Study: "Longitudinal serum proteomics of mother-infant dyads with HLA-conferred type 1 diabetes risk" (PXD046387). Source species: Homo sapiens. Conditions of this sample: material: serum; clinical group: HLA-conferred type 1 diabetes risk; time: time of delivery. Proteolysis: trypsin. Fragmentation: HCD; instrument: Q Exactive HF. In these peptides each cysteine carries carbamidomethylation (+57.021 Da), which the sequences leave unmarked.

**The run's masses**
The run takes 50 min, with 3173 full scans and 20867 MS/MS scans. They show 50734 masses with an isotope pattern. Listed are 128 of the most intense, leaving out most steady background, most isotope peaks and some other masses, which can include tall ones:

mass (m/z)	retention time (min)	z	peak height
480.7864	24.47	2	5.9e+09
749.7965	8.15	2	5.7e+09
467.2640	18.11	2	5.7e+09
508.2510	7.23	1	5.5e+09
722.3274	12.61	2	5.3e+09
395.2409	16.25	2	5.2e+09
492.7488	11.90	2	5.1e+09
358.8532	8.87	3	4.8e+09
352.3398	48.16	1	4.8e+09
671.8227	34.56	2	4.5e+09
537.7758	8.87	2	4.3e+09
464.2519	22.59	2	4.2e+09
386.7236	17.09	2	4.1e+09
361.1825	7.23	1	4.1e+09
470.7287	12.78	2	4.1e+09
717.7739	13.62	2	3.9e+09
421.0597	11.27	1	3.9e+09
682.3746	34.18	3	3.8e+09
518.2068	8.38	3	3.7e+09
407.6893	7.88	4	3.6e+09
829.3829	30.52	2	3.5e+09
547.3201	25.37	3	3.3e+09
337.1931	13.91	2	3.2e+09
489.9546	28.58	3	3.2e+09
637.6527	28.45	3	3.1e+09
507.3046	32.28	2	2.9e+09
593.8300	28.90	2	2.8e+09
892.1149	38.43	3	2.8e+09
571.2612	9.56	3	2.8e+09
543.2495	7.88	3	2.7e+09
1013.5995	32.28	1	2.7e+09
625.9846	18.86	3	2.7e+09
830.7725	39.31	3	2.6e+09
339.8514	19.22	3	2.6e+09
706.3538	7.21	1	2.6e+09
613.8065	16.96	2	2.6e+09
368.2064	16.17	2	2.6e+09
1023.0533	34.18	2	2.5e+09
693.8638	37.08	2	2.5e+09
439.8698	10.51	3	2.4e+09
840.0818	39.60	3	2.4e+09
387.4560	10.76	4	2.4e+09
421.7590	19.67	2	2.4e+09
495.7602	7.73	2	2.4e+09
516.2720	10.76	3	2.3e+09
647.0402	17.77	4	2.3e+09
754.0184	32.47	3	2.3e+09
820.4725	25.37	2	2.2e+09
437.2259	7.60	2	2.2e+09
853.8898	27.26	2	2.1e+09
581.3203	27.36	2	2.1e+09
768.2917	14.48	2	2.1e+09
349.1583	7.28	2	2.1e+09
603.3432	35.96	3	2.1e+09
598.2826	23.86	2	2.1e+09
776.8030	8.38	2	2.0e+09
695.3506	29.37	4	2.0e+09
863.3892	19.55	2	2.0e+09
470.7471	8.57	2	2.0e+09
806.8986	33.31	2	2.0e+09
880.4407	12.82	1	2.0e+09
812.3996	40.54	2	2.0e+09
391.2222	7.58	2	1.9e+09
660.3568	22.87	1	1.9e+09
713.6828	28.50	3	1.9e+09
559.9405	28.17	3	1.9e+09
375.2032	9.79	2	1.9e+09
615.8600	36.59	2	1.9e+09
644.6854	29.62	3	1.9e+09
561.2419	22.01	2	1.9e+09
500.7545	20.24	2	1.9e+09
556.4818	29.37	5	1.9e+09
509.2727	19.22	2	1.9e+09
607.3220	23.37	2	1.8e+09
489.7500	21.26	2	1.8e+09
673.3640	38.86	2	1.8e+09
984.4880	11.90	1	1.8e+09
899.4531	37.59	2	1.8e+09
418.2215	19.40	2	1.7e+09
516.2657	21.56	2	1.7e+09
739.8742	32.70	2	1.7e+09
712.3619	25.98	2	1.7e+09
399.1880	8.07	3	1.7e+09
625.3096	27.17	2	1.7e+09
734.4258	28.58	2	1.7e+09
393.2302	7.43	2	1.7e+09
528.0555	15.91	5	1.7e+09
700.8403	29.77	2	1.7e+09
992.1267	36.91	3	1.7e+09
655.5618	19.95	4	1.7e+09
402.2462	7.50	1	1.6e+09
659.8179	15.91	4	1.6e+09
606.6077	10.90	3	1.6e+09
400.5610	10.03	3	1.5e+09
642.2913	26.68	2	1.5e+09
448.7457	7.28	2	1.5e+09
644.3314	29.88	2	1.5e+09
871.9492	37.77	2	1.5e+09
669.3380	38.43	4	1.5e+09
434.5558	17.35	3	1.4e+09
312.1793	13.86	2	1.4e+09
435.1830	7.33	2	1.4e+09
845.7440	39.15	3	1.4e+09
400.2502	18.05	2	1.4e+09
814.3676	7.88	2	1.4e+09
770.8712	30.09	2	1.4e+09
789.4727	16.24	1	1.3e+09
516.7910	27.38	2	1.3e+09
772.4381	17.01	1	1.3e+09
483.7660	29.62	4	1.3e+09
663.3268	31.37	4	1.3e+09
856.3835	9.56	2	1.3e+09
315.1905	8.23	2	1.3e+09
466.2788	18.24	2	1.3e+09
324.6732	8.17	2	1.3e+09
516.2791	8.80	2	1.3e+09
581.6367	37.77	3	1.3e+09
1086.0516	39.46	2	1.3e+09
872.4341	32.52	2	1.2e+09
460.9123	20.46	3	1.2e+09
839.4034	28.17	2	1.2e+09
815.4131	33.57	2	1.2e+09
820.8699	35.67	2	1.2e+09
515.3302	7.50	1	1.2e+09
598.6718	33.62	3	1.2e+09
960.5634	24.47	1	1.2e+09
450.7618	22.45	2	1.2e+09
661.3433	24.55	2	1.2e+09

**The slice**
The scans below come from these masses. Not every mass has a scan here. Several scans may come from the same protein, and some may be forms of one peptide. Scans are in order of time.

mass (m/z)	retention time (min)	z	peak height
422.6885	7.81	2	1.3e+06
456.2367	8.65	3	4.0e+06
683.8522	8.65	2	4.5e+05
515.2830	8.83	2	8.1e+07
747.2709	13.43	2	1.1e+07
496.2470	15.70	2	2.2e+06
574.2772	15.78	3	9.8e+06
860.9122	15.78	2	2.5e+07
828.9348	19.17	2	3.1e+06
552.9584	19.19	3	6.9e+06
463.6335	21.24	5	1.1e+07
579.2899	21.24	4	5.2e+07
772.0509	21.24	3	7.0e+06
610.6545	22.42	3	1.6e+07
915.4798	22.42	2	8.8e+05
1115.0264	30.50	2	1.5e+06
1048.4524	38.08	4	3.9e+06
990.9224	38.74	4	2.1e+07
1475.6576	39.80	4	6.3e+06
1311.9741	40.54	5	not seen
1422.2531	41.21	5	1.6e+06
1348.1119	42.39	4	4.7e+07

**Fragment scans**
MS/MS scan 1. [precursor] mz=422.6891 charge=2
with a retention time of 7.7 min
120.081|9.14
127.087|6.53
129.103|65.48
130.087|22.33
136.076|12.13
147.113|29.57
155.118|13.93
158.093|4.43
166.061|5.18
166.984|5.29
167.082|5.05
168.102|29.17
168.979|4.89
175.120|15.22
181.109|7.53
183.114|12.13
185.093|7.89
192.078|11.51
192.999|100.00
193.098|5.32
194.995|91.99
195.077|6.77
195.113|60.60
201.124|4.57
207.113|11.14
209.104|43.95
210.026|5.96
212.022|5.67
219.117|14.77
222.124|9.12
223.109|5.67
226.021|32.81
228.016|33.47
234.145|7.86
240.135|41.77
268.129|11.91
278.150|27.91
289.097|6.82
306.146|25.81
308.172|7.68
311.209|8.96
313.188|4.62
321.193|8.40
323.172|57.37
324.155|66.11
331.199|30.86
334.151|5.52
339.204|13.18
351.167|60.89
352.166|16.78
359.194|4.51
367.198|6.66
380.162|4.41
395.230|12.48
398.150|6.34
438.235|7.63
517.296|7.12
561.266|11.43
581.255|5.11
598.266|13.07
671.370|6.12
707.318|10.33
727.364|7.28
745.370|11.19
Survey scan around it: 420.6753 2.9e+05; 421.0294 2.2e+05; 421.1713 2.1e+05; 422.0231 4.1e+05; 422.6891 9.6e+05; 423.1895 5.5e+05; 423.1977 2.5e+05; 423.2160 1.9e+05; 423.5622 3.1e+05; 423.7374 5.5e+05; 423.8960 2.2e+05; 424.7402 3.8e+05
Peak annotations:
  147.11 y1 +K
  367.20 y3 +GY
  438.24 y4 +A
  598.27 y5 +C
  129.10 y1-H2O
  130.09 y1-NH3
  183.11 b2-CH4SO
  219.12 a2
  136.08 immonium Y
Best hit: M[Oxidation]VCAGYK
Match probability: 90%
From: Plasma kallikrein (KLKB1, P03952)

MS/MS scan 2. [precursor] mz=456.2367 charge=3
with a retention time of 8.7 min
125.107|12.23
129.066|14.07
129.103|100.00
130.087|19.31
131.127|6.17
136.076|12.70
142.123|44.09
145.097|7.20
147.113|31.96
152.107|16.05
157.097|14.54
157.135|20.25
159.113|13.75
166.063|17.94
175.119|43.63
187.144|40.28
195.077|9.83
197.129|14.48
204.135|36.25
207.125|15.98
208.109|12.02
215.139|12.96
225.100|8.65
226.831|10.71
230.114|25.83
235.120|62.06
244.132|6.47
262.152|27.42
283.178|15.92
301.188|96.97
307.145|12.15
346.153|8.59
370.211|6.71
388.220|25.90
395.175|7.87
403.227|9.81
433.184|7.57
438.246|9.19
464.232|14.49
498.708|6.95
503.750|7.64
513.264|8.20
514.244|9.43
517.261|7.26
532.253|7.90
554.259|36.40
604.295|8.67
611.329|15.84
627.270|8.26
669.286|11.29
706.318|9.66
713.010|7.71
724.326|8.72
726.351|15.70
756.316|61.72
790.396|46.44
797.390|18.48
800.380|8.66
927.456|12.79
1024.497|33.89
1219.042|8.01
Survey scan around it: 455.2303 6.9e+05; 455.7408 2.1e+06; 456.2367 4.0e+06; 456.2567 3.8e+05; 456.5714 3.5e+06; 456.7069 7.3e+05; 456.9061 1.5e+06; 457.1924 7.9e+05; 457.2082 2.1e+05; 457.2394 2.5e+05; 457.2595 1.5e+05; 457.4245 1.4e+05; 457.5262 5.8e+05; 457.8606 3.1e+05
Peak annotations:
  147.11 y1 +K
  204.14 y2 +G
  301.19 y3 +P
  388.22 y4 +S
  517.26 y5 +E
  604.30 y6 +S
  790.40 y8 +SV
  927.46 y9 +H
  464.23 y9(2+)
  215.14 b2 +LT
  129.10 y1-H2O
  130.09 y1-NH3
  283.18 y3-H2O
  370.21 y4-H2O
  503.75 y10-H2O(2+)
  197.13 b2-H2O
  187.14 a2
Best hit: LTQPHSVSESPGK
Match probability: 99%
From: Immunoglobulin lambda variable 6-57 (IGLV6-57, P01721)

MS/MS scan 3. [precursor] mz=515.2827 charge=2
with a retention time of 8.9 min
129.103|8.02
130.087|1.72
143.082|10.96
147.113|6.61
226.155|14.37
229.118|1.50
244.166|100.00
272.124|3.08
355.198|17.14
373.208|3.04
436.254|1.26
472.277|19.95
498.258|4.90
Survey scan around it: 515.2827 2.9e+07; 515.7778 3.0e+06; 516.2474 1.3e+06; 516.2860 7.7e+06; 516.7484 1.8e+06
Peak annotations:
  147.11 y1 +K
  244.17 y2 +P
  129.10 y1-H2O
  130.09 y1-NH3
  226.16 y2-H2O
Best hit: NNEWKLPK as its M+1 isotope
Match probability: 65%
From: Transcription elongation factor SPT6 (SUPT6H, Q7KZ85), if the peptide is right

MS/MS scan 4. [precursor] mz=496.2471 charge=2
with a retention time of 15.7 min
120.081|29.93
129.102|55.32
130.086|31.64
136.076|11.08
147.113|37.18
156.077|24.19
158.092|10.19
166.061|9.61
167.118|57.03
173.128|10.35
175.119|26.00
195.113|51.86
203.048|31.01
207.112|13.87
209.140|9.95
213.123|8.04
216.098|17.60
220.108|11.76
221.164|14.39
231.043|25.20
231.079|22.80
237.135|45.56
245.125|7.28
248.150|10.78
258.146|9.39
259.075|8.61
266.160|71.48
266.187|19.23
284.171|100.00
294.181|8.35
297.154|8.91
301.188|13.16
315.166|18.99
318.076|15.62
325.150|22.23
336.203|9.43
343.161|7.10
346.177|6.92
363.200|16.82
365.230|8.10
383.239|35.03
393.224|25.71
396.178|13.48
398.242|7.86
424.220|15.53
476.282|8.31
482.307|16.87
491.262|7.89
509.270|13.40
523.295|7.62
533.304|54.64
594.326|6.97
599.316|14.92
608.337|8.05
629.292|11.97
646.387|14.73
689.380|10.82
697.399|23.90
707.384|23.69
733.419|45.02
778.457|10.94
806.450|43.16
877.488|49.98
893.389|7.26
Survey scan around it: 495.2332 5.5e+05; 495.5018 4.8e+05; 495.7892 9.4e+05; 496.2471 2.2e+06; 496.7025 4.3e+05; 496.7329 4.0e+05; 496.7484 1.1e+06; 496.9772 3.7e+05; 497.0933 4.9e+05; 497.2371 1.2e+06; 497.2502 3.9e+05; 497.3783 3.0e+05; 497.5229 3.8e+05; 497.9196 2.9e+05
Peak annotations:
  175.12 y1 +R
  363.20 y3 +TS
  476.28 y4 +I
  533.30 y5 +G
  646.39 y6 +L
  733.42 y7 +S
  259.08 b2 +M[Oxidation]E[Dehydrated]
  629.29 b6
  158.09 y1-NH3
  245.13 y2-NH3
  231.08 a2
Best hit: M[Oxidation]E[Dehydrated]SLGITSR
Match probability: 90%
From: Complement component C8 alpha chain (C8A, P07357)

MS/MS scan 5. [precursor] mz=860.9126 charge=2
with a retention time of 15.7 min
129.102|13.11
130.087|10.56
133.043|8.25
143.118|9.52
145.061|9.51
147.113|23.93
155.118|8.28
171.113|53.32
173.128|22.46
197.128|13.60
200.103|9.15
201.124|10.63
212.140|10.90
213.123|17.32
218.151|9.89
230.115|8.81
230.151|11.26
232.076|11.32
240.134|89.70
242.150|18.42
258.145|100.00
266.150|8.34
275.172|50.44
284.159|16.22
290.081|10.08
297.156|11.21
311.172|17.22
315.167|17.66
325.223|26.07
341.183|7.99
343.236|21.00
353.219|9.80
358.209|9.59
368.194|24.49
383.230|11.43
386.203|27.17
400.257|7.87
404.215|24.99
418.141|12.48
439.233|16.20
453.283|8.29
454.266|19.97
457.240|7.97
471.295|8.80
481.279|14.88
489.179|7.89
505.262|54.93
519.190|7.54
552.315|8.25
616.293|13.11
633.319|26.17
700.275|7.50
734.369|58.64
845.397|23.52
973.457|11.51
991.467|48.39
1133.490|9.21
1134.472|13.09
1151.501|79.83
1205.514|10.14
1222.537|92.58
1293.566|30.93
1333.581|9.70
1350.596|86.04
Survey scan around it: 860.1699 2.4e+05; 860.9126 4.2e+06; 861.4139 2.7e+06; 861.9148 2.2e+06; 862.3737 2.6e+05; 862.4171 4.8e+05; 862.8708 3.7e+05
Peak annotations:
  147.11 y1 +K
  218.15 y2 +A
  275.17 y3 +G
  404.22 y4 +E
  505.26 y5 +T
  633.32 y6 +Q
  734.37 y7 +T
  991.47 y9 +EQ
  1151.50 y10 +C
  1222.54 y11 +A
  1293.57 y12 +A
  1350.60 y13 +G
  171.11 b2 +LG
  258.15 b3 +S
  129.10 y1-H2O
  130.09 y1-NH3
  201.12 y2-NH3
  386.20 y4-H2O
  616.29 y6-NH3
  845.40 y8-NH3
  973.46 y9-H2O
  1133.49 y10-H2O
  1134.47 y10-NH3
  1205.51 y11-NH3
  1333.58 y13-NH3
  240.13 b3-H2O
  353.22 b4-H2O
  481.28 b6-H2O
  552.32 b7-H2O
  143.12 a2
  230.15 a3
  145.06 internal GS
  200.10 internal GAA
  230.12 internal QT
  232.08 internal AC
  242.15 internal LGA
  290.08 internal CE
  315.17 internal GSLG
  418.14 internal CEQ
  489.18 internal ACEQ
  519.19 internal CEQT
  133.04 immonium C(cam)
Best hit: LGSLGAACEQTQTEGAK
Match probability: 99%
From: Complement component C8 alpha chain (C8A, P07357)

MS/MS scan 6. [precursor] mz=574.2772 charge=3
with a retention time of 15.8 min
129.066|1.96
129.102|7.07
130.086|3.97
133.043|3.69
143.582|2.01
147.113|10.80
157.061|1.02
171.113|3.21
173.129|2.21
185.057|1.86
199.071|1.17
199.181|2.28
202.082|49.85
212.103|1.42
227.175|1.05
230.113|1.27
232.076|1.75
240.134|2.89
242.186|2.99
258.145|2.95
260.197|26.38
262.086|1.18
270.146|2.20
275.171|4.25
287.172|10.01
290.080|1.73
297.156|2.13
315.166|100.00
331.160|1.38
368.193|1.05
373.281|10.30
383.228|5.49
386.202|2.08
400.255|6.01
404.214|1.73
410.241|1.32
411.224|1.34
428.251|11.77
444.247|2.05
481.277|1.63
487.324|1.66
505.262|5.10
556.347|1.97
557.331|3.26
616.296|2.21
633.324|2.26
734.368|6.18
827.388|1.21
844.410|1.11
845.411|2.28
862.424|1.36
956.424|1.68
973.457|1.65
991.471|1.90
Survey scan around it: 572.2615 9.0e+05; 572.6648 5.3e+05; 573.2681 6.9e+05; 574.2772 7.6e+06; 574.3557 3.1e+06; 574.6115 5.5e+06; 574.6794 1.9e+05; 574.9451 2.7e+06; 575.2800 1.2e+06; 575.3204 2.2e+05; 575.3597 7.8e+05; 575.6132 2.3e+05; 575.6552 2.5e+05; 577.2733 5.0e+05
Same neutral mass as scan 5, at another charge and at about the same time. Shared peaks include scan 5's b3, y1, y3, y4, y5, y6, y7 and y9.
Peak annotations:
  147.11 y1 +K
  275.17 y3 +GA
  404.21 y4 +E
  505.26 y5 +T
  633.32 y6 +Q
  734.37 y7 +T
  862.42 y8 +Q
  991.47 y9 +E
  171.11 b2 +LG
  258.15 b3 +S
  428.25 b5 +LG
  129.10 y1-H2O
  130.09 y1-NH3
  386.20 y4-H2O
  616.30 y6-NH3
  844.41 y8-H2O
  973.46 y9-H2O
  240.13 b3-H2O
  410.24 b5-H2O
  481.28 b6-H2O
  400.26 a5
  315.17 internal GSLG
  331.16 internal TQT
  133.04 immonium C(cam)
Best hit: LGSLGAACEQTQTEGAK
Match probability: 99%
From: Complement component C8 alpha chain (C8A, P07357)

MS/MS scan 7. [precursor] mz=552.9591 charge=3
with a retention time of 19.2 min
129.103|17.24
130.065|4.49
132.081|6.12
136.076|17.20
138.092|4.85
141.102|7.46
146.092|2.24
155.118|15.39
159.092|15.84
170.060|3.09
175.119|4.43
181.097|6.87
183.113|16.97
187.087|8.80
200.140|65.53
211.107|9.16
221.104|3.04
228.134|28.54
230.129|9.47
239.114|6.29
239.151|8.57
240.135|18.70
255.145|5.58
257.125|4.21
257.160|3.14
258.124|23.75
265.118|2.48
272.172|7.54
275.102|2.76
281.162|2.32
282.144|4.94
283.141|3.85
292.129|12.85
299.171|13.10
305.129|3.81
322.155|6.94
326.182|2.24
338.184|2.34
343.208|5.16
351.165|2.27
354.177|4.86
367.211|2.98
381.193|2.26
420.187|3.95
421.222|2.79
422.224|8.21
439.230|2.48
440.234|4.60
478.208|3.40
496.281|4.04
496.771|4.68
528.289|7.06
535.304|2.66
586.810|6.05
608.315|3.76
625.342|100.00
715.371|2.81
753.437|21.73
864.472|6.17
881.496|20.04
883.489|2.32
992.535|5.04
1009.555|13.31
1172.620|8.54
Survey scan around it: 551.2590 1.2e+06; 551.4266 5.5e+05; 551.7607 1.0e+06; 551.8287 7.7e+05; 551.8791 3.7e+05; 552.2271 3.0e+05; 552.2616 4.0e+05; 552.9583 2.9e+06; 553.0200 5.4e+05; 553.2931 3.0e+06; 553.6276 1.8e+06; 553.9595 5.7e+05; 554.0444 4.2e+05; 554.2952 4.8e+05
Peak annotations:
  175.12 y1 +R
  272.17 y2 +P
  343.21 y3 +A
  528.29 y5 +GQ
  625.34 y6 +P
  753.44 y7 +K
  881.50 y8 +Q
  1009.56 y9 +Q
  1172.62 y10 +Y
  586.81 y10(2+)
  715.37 y12(2+) +AW
  228.13 b2 +NL
  299.17 b3 +A
  255.15 y2-NH3
  326.18 y3-NH3
  608.32 y6-NH3
  864.47 y8-NH3
  992.54 y9-NH3
  496.77 y9-NH3(2+)
  211.11 b2-NH3
  281.16 b3-H2O
  282.14 b3-NH3
  200.14 a2
  230.13 internal AW-CO
  257.13 internal QQ
  257.16 internal QK
  258.12 internal AW
  283.14 internal PGQ
  292.13 internal YQ
  354.18 internal PGQA
  420.19 internal YQQ
  478.21 internal WYQ
  136.08 immonium Y
  159.09 immonium W
Best hit: NLAWYQQKPGQAPR
Match probability: 99%
From: Immunoglobulin kappa variable 3D-15 (IGKV3D-15, A0A087WSY6) (or a close relative)

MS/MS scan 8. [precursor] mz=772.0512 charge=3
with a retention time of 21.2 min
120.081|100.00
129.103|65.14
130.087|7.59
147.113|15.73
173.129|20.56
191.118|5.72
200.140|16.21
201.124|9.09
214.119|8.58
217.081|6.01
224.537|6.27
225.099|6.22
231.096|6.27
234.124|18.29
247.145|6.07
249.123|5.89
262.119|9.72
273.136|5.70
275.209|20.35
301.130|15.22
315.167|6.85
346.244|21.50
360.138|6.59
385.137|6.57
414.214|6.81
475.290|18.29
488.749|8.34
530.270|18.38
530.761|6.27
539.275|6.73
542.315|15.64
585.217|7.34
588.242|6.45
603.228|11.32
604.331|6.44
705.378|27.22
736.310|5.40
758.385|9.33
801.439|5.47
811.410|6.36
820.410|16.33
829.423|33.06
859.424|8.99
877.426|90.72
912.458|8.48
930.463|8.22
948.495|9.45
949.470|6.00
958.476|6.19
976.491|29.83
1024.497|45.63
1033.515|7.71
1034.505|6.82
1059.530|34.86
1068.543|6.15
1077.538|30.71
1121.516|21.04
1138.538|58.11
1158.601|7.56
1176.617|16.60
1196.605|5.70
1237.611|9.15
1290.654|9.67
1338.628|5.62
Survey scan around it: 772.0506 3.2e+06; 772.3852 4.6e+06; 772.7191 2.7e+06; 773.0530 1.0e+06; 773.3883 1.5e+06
Peak annotations:
  147.11 y1 +K
  275.21 y2 +K
  346.24 y3 +A
  475.29 y4 +E
  604.33 y5 +E
  705.38 y6 +T
  820.41 y7 +D
  877.43 y8 +G
  1024.50 y9 +F
  1138.54 y10 +N
  1237.61 y11 +V
  542.32 b4
  758.39 b6 +SE
  829.42 b7 +A
  976.49 b8 +F
  488.75 b8(2+)
  1077.54 b9 +T
  539.28 b9(2+)
  1176.62 b10 +V
  1290.65 b11 +N
  129.10 y1-H2O
  130.09 y1-NH3
  859.42 y8-H2O
  1121.52 y10-NH3
  811.41 b7-H2O
  958.48 b8-H2O
  1059.53 b9-H2O
  530.27 b9-H2O(2+)
  530.76 b9-NH3(2+)
  1158.60 b10-H2O
  948.50 a8
  173.13 internal TV-CO
  200.14 internal AK
  201.12 internal TV
  214.12 internal VN
  217.08 internal SE
  225.10 internal HS
  231.10 internal TE
  234.12 internal NF-CO
  249.12 internal FT
  262.12 internal NF
  273.14 internal YH-CO
  301.13 internal YH
  315.17 internal TVN
  360.14 internal TEE
  414.21 internal LYH
  120.08 immonium F
Best hit: KLYHSEAFTVNFGDTEEAKK
Match probability: 99%
From: Alpha-1-antitrypsin (SERPINA1, P01009)

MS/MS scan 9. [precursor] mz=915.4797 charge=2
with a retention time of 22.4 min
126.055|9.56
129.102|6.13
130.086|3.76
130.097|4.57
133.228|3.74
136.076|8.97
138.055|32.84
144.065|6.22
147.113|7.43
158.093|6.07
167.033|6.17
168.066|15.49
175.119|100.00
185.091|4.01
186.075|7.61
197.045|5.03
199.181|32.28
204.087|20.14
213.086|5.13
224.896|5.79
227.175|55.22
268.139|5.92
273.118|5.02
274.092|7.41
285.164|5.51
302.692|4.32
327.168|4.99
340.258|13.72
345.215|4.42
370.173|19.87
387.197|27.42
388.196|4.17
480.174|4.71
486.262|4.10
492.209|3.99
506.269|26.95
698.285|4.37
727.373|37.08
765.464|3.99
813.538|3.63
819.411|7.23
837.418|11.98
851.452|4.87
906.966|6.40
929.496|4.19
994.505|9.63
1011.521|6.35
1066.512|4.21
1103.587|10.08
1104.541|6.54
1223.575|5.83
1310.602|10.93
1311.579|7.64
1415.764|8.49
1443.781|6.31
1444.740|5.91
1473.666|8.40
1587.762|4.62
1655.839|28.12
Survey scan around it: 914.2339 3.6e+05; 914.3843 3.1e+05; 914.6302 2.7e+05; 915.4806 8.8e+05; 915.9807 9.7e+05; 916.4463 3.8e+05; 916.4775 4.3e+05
Peak annotations:
  175.12 y1 +R
  387.20 y3 +PD
  486.26 y4 +V
  727.37 y7 +PSG
  1011.52 y9 +QR
  506.27 y9(2+)
  227.18 b2 +LL
  340.26 b3 +I
  819.41 b7
  1103.59 b9 +QR
  1655.84 b15
  158.09 y1-NH3
  273.12 y2-NH3
  370.17 y3-NH3
  994.51 y9-NH3
  1223.58 y11-NH3
  1310.60 y12-NH3
  1473.67 y13-NH3
  199.18 a2
  906.97 precursor-NH3(2+)
  185.09 internal PS
  213.09 internal PD
  285.16 internal QR
  480.17 internal YSNN[Deamidated]
  136.08 immonium Y
Best hit: LLIYSNN[Deamidated]QRPSGVPDR
Match probability: 90%
From: Immunoglobulin lambda variable 1-44 (IGLV1-44, P01699) (or a close relative)

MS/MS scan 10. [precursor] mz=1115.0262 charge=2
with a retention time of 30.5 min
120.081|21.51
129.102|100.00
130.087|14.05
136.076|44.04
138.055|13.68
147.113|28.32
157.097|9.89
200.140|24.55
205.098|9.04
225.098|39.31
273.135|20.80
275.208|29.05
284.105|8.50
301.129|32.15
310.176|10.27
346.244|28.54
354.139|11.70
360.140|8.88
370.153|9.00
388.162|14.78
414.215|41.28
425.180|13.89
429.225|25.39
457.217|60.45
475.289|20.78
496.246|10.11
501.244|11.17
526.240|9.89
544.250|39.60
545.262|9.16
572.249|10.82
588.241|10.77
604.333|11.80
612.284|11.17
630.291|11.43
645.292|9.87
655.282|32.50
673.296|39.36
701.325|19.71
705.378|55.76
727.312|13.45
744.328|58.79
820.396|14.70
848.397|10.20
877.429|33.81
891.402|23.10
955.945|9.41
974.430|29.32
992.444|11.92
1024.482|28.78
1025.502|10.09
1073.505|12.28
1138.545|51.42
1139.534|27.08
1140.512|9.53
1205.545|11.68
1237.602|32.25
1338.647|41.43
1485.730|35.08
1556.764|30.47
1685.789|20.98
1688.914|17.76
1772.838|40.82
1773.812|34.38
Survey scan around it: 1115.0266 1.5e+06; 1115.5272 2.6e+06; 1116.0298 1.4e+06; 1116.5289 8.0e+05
Relative to scan 8, this peptide measures about 85.09 Da lighter. The peaks in common include that scan's y4, y5, y6, y7, y8, y9, y10 and y11. Shifted by that mass: scan 8's b4 to 457.22 (b3 here), b6 to 673.30 (b5 here), b7 to 744.33 (b6 here), b8 to 891.40 (b7 here), b9 to 992.44 (b8 here).
Peak annotations:
  147.11 y1 +K
  275.21 y2 +K
  346.24 y3 +A
  475.29 y4 +E
  604.33 y5 +E
  705.38 y6 +T
  820.40 y7 +D
  877.43 y8 +G
  1024.48 y9 +F
  1138.55 y10 +N
  1237.60 y11 +V
  1338.65 y12 +T
  1485.73 y13 +F
  1556.76 y14 +A
  1685.79 y15 +E
  1772.84 y16 +S
  157.10 b1 +[Carbamyl]-L
  457.22 b3 +YH
  544.25 b4 +S
  673.30 b5 +E
  744.33 b6 +A
  891.40 b7 +F
  992.44 b8 +T
  1205.55 b10 +VN
  130.09 y1-NH3
  526.24 b4-H2O
  655.28 b5-H2O
  974.43 b8-H2O
  1073.51 b9-H2O
  129.10 a1
  429.23 a3
  200.14 internal AK
  205.10 internal FG
  225.10 internal HS
  273.14 internal YH-CO
  301.13 internal YH
  354.14 internal HSE
  360.14 internal TEE
  370.15 internal YHS-H2O
  388.16 internal YHS
  425.18 internal HSEA
  120.08 immonium F
  136.08 immonium Y
Best hit: [Carbamyl]-LYHSEAFTVNFGDTEEAKK
Match probability: 90%
From: Alpha-1-antitrypsin (SERPINA1, P01009)

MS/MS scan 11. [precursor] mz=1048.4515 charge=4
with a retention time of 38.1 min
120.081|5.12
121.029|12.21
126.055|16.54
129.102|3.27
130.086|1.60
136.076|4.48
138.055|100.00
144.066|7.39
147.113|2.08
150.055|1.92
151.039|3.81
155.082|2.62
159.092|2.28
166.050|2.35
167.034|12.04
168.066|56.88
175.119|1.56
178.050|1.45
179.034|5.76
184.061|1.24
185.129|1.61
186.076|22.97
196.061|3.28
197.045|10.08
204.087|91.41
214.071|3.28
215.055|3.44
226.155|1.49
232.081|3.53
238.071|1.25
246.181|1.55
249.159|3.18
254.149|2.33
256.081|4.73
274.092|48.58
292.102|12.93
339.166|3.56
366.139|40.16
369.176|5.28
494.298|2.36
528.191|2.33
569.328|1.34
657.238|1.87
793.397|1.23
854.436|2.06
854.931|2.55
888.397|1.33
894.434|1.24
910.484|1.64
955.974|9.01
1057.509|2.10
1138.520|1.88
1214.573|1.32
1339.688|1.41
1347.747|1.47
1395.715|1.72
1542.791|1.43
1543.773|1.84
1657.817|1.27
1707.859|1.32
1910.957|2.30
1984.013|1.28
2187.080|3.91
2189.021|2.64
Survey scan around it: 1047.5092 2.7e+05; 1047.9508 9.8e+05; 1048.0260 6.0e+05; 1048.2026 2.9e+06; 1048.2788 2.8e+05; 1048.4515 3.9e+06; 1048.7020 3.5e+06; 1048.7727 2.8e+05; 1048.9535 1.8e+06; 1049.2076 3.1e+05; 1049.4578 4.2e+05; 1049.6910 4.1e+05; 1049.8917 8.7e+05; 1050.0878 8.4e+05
Peak annotations:
  147.11 y1 +K
  246.18 y2 +V
  494.30 y4 +TF
  1339.69 y12
  1707.86 y16
  854.44 y16(2+)
  129.10 y1-H2O
  130.09 y1-NH3
  249.16 a2
  138.06 HexNAc fragment
  144.07 HexNAc fragment
  168.07 HexNAc-2H2O
  186.08 HexNAc-H2O
  204.09 HexNAc
  274.09 NeuAc-H2O
  292.10 NeuAc
  366.14 HexHexNAc
  528.19 Hex2HexNAc
  657.24 HexHexNAcNeuAc
  1984.01 Y0
  2187.08 Y1
  155.08 internal PG
  254.15 internal PGV
  369.18 internal PGVD
  120.08 immonium F
  136.08 immonium Y
  854.93 y16(2+) 13C
Best hit: IYPGVDFGGEELN[Glycan:HexNAc4Hex5NeuAc2]VTFVK as its M+2 isotope
Match probability: 90%
From: Plasma kallikrein (KLKB1, P03952)

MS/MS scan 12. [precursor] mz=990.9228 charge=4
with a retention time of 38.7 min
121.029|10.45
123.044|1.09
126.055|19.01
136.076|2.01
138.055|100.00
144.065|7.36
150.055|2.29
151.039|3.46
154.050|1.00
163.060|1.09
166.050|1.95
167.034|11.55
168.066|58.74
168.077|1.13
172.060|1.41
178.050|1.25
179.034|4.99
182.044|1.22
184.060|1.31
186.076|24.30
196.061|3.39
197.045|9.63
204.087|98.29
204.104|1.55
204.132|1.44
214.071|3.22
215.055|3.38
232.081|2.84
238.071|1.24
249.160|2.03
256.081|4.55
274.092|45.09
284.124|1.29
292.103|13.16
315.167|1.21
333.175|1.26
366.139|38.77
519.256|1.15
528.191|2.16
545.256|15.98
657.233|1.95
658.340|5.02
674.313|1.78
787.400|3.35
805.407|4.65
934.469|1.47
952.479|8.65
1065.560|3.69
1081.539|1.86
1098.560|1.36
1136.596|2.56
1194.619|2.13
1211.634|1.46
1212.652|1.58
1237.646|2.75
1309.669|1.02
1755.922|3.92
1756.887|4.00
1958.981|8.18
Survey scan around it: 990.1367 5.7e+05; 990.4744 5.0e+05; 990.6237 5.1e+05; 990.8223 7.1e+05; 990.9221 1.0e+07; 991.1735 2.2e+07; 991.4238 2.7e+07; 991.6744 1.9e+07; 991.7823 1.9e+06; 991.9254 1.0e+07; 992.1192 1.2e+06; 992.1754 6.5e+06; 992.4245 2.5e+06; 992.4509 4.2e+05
Peak annotations: no assignments
Best hit: unassigned

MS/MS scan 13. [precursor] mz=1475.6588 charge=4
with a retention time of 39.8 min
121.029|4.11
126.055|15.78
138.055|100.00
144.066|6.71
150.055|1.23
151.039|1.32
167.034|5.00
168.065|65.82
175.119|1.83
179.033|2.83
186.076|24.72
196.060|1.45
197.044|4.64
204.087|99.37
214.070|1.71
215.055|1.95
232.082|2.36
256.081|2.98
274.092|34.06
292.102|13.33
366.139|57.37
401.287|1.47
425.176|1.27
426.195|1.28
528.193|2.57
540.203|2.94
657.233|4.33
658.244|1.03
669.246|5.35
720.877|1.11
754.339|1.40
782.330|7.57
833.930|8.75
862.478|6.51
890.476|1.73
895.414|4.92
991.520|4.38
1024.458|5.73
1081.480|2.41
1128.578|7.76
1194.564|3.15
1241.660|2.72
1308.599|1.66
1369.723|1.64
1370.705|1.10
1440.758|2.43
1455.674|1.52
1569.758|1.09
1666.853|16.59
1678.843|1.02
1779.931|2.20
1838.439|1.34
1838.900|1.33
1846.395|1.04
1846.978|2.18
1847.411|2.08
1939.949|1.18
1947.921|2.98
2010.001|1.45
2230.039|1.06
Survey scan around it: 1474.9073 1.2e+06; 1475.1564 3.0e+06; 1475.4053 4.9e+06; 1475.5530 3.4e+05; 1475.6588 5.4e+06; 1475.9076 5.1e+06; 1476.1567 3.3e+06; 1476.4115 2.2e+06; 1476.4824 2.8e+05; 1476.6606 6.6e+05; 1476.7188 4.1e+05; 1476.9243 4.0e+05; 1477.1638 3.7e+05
Peak annotations: no assignments
Best hit: unassigned

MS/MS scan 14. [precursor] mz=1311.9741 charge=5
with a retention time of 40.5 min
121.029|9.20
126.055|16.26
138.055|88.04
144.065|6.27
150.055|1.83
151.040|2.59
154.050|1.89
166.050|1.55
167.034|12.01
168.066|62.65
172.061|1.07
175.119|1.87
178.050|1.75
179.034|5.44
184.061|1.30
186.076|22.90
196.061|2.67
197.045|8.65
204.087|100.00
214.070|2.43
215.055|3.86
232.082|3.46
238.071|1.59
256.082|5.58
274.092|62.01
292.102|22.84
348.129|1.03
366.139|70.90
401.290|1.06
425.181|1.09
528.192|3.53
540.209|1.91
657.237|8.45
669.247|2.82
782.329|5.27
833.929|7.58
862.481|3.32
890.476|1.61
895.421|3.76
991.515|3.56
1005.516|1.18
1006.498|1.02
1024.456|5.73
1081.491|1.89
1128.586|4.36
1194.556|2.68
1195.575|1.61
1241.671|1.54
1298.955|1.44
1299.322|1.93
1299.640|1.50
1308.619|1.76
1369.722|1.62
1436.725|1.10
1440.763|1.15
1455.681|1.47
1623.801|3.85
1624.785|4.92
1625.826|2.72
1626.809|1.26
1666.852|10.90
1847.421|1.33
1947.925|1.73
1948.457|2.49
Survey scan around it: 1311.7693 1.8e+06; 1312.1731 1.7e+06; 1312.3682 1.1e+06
Peak annotations: no assignments
Best hit: unidentified

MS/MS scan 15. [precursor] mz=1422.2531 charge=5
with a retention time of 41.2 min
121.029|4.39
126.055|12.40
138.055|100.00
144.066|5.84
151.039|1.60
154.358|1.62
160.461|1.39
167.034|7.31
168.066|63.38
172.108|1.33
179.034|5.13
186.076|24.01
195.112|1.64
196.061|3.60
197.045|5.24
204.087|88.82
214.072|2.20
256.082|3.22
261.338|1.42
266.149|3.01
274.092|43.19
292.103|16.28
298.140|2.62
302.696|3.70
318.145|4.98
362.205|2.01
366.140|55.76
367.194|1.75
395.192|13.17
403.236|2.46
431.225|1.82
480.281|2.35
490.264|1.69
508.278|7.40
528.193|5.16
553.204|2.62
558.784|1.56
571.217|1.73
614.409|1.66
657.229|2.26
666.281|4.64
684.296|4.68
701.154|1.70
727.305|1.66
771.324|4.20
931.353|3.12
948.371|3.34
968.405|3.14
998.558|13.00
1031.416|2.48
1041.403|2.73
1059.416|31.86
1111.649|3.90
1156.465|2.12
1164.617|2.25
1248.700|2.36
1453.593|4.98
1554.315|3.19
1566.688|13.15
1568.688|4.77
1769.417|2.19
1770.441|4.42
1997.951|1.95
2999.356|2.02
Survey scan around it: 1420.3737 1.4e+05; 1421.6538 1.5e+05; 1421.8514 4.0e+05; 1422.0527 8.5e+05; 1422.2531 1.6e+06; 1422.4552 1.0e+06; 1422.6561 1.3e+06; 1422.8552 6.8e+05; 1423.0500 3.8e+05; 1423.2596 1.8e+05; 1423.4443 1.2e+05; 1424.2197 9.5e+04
Peak annotations: no assignments
Best hit: unidentified

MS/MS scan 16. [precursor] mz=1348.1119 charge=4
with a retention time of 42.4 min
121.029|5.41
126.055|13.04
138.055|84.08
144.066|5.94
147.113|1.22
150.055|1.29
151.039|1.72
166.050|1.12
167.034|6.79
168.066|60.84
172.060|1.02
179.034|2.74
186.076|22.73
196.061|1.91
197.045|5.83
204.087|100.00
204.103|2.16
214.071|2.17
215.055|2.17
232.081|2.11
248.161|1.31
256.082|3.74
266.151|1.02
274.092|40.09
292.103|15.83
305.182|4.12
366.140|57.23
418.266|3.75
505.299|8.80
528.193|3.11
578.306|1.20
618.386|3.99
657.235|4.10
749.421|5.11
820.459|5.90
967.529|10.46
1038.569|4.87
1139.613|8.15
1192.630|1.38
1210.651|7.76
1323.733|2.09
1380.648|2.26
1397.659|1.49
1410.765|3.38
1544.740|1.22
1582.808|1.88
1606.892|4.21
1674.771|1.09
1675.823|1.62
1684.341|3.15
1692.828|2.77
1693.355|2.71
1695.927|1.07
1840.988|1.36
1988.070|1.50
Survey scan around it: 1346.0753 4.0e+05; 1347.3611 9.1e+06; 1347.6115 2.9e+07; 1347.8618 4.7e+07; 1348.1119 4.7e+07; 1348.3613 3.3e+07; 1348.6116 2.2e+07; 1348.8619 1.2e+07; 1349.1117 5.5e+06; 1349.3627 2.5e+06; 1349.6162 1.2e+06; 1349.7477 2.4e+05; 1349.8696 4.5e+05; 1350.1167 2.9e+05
Peak annotations: no assignments
Best hit: unidentified

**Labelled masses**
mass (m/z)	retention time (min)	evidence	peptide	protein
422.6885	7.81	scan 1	M[Oxidation]VCAGYK	KLKB1
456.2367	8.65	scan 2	LTQPHSVSESPGK	IGLV6-57
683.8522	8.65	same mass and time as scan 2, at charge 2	LTQPHSVSESPGK	IGLV6-57
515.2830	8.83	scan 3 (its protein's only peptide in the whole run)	NNEWKLPK as its M+1 isotope (uncertain)	SUPT6H, if the peptide is right (rests on one peptide)
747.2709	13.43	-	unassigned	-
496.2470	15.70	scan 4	M[Oxidation]E[Dehydrated]SLGITSR	C8A
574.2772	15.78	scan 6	LGSLGAACEQTQTEGAK	C8A
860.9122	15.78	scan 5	LGSLGAACEQTQTEGAK	C8A
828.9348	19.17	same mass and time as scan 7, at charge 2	NLAWYQQKPGQAPR	IGKV3D-15 (or a close relative)
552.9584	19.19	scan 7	NLAWYQQKPGQAPR	IGKV3D-15 (or a close relative)
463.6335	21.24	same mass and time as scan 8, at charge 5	KLYHSEAFTVNFGDTEEAKK	SERPINA1
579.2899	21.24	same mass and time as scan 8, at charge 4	KLYHSEAFTVNFGDTEEAKK	SERPINA1
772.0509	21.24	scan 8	KLYHSEAFTVNFGDTEEAKK	SERPINA1
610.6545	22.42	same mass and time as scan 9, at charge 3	LLIYSNN[Deamidated]QRPSGVPDR	IGLV1-44 (or a close relative)
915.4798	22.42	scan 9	LLIYSNN[Deamidated]QRPSGVPDR	IGLV1-44 (or a close relative)
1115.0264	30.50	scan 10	[Carbamyl]-LYHSEAFTVNFGDTEEAKK	SERPINA1
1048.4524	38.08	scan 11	IYPGVDFGGEELN[Glycan:HexNAc4Hex5NeuAc2]VTFVK as its M+2 isotope	KLKB1
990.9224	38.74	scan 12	unassigned	-
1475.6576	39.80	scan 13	unassigned	-
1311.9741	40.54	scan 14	unassigned	-
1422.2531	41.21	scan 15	unassigned	-
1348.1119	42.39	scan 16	unassigned	-

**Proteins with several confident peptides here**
- Scans 1 and 11: 2 peptides of Plasma kallikrein (KLKB1, P03952). These scans cover residues 296-313 and 561-567 of its 638 residues.
- Scans 4, 5 and 6: 2 peptides of Complement component C8 alpha chain (C8A, P07357). These scans cover residues 362-370 and 521-537 of its 584 residues.
- Scans 8 and 10: 2 peptides of Alpha-1-antitrypsin (SERPINA1, P01009). These scans cover residues 160-179 of its 418 residues.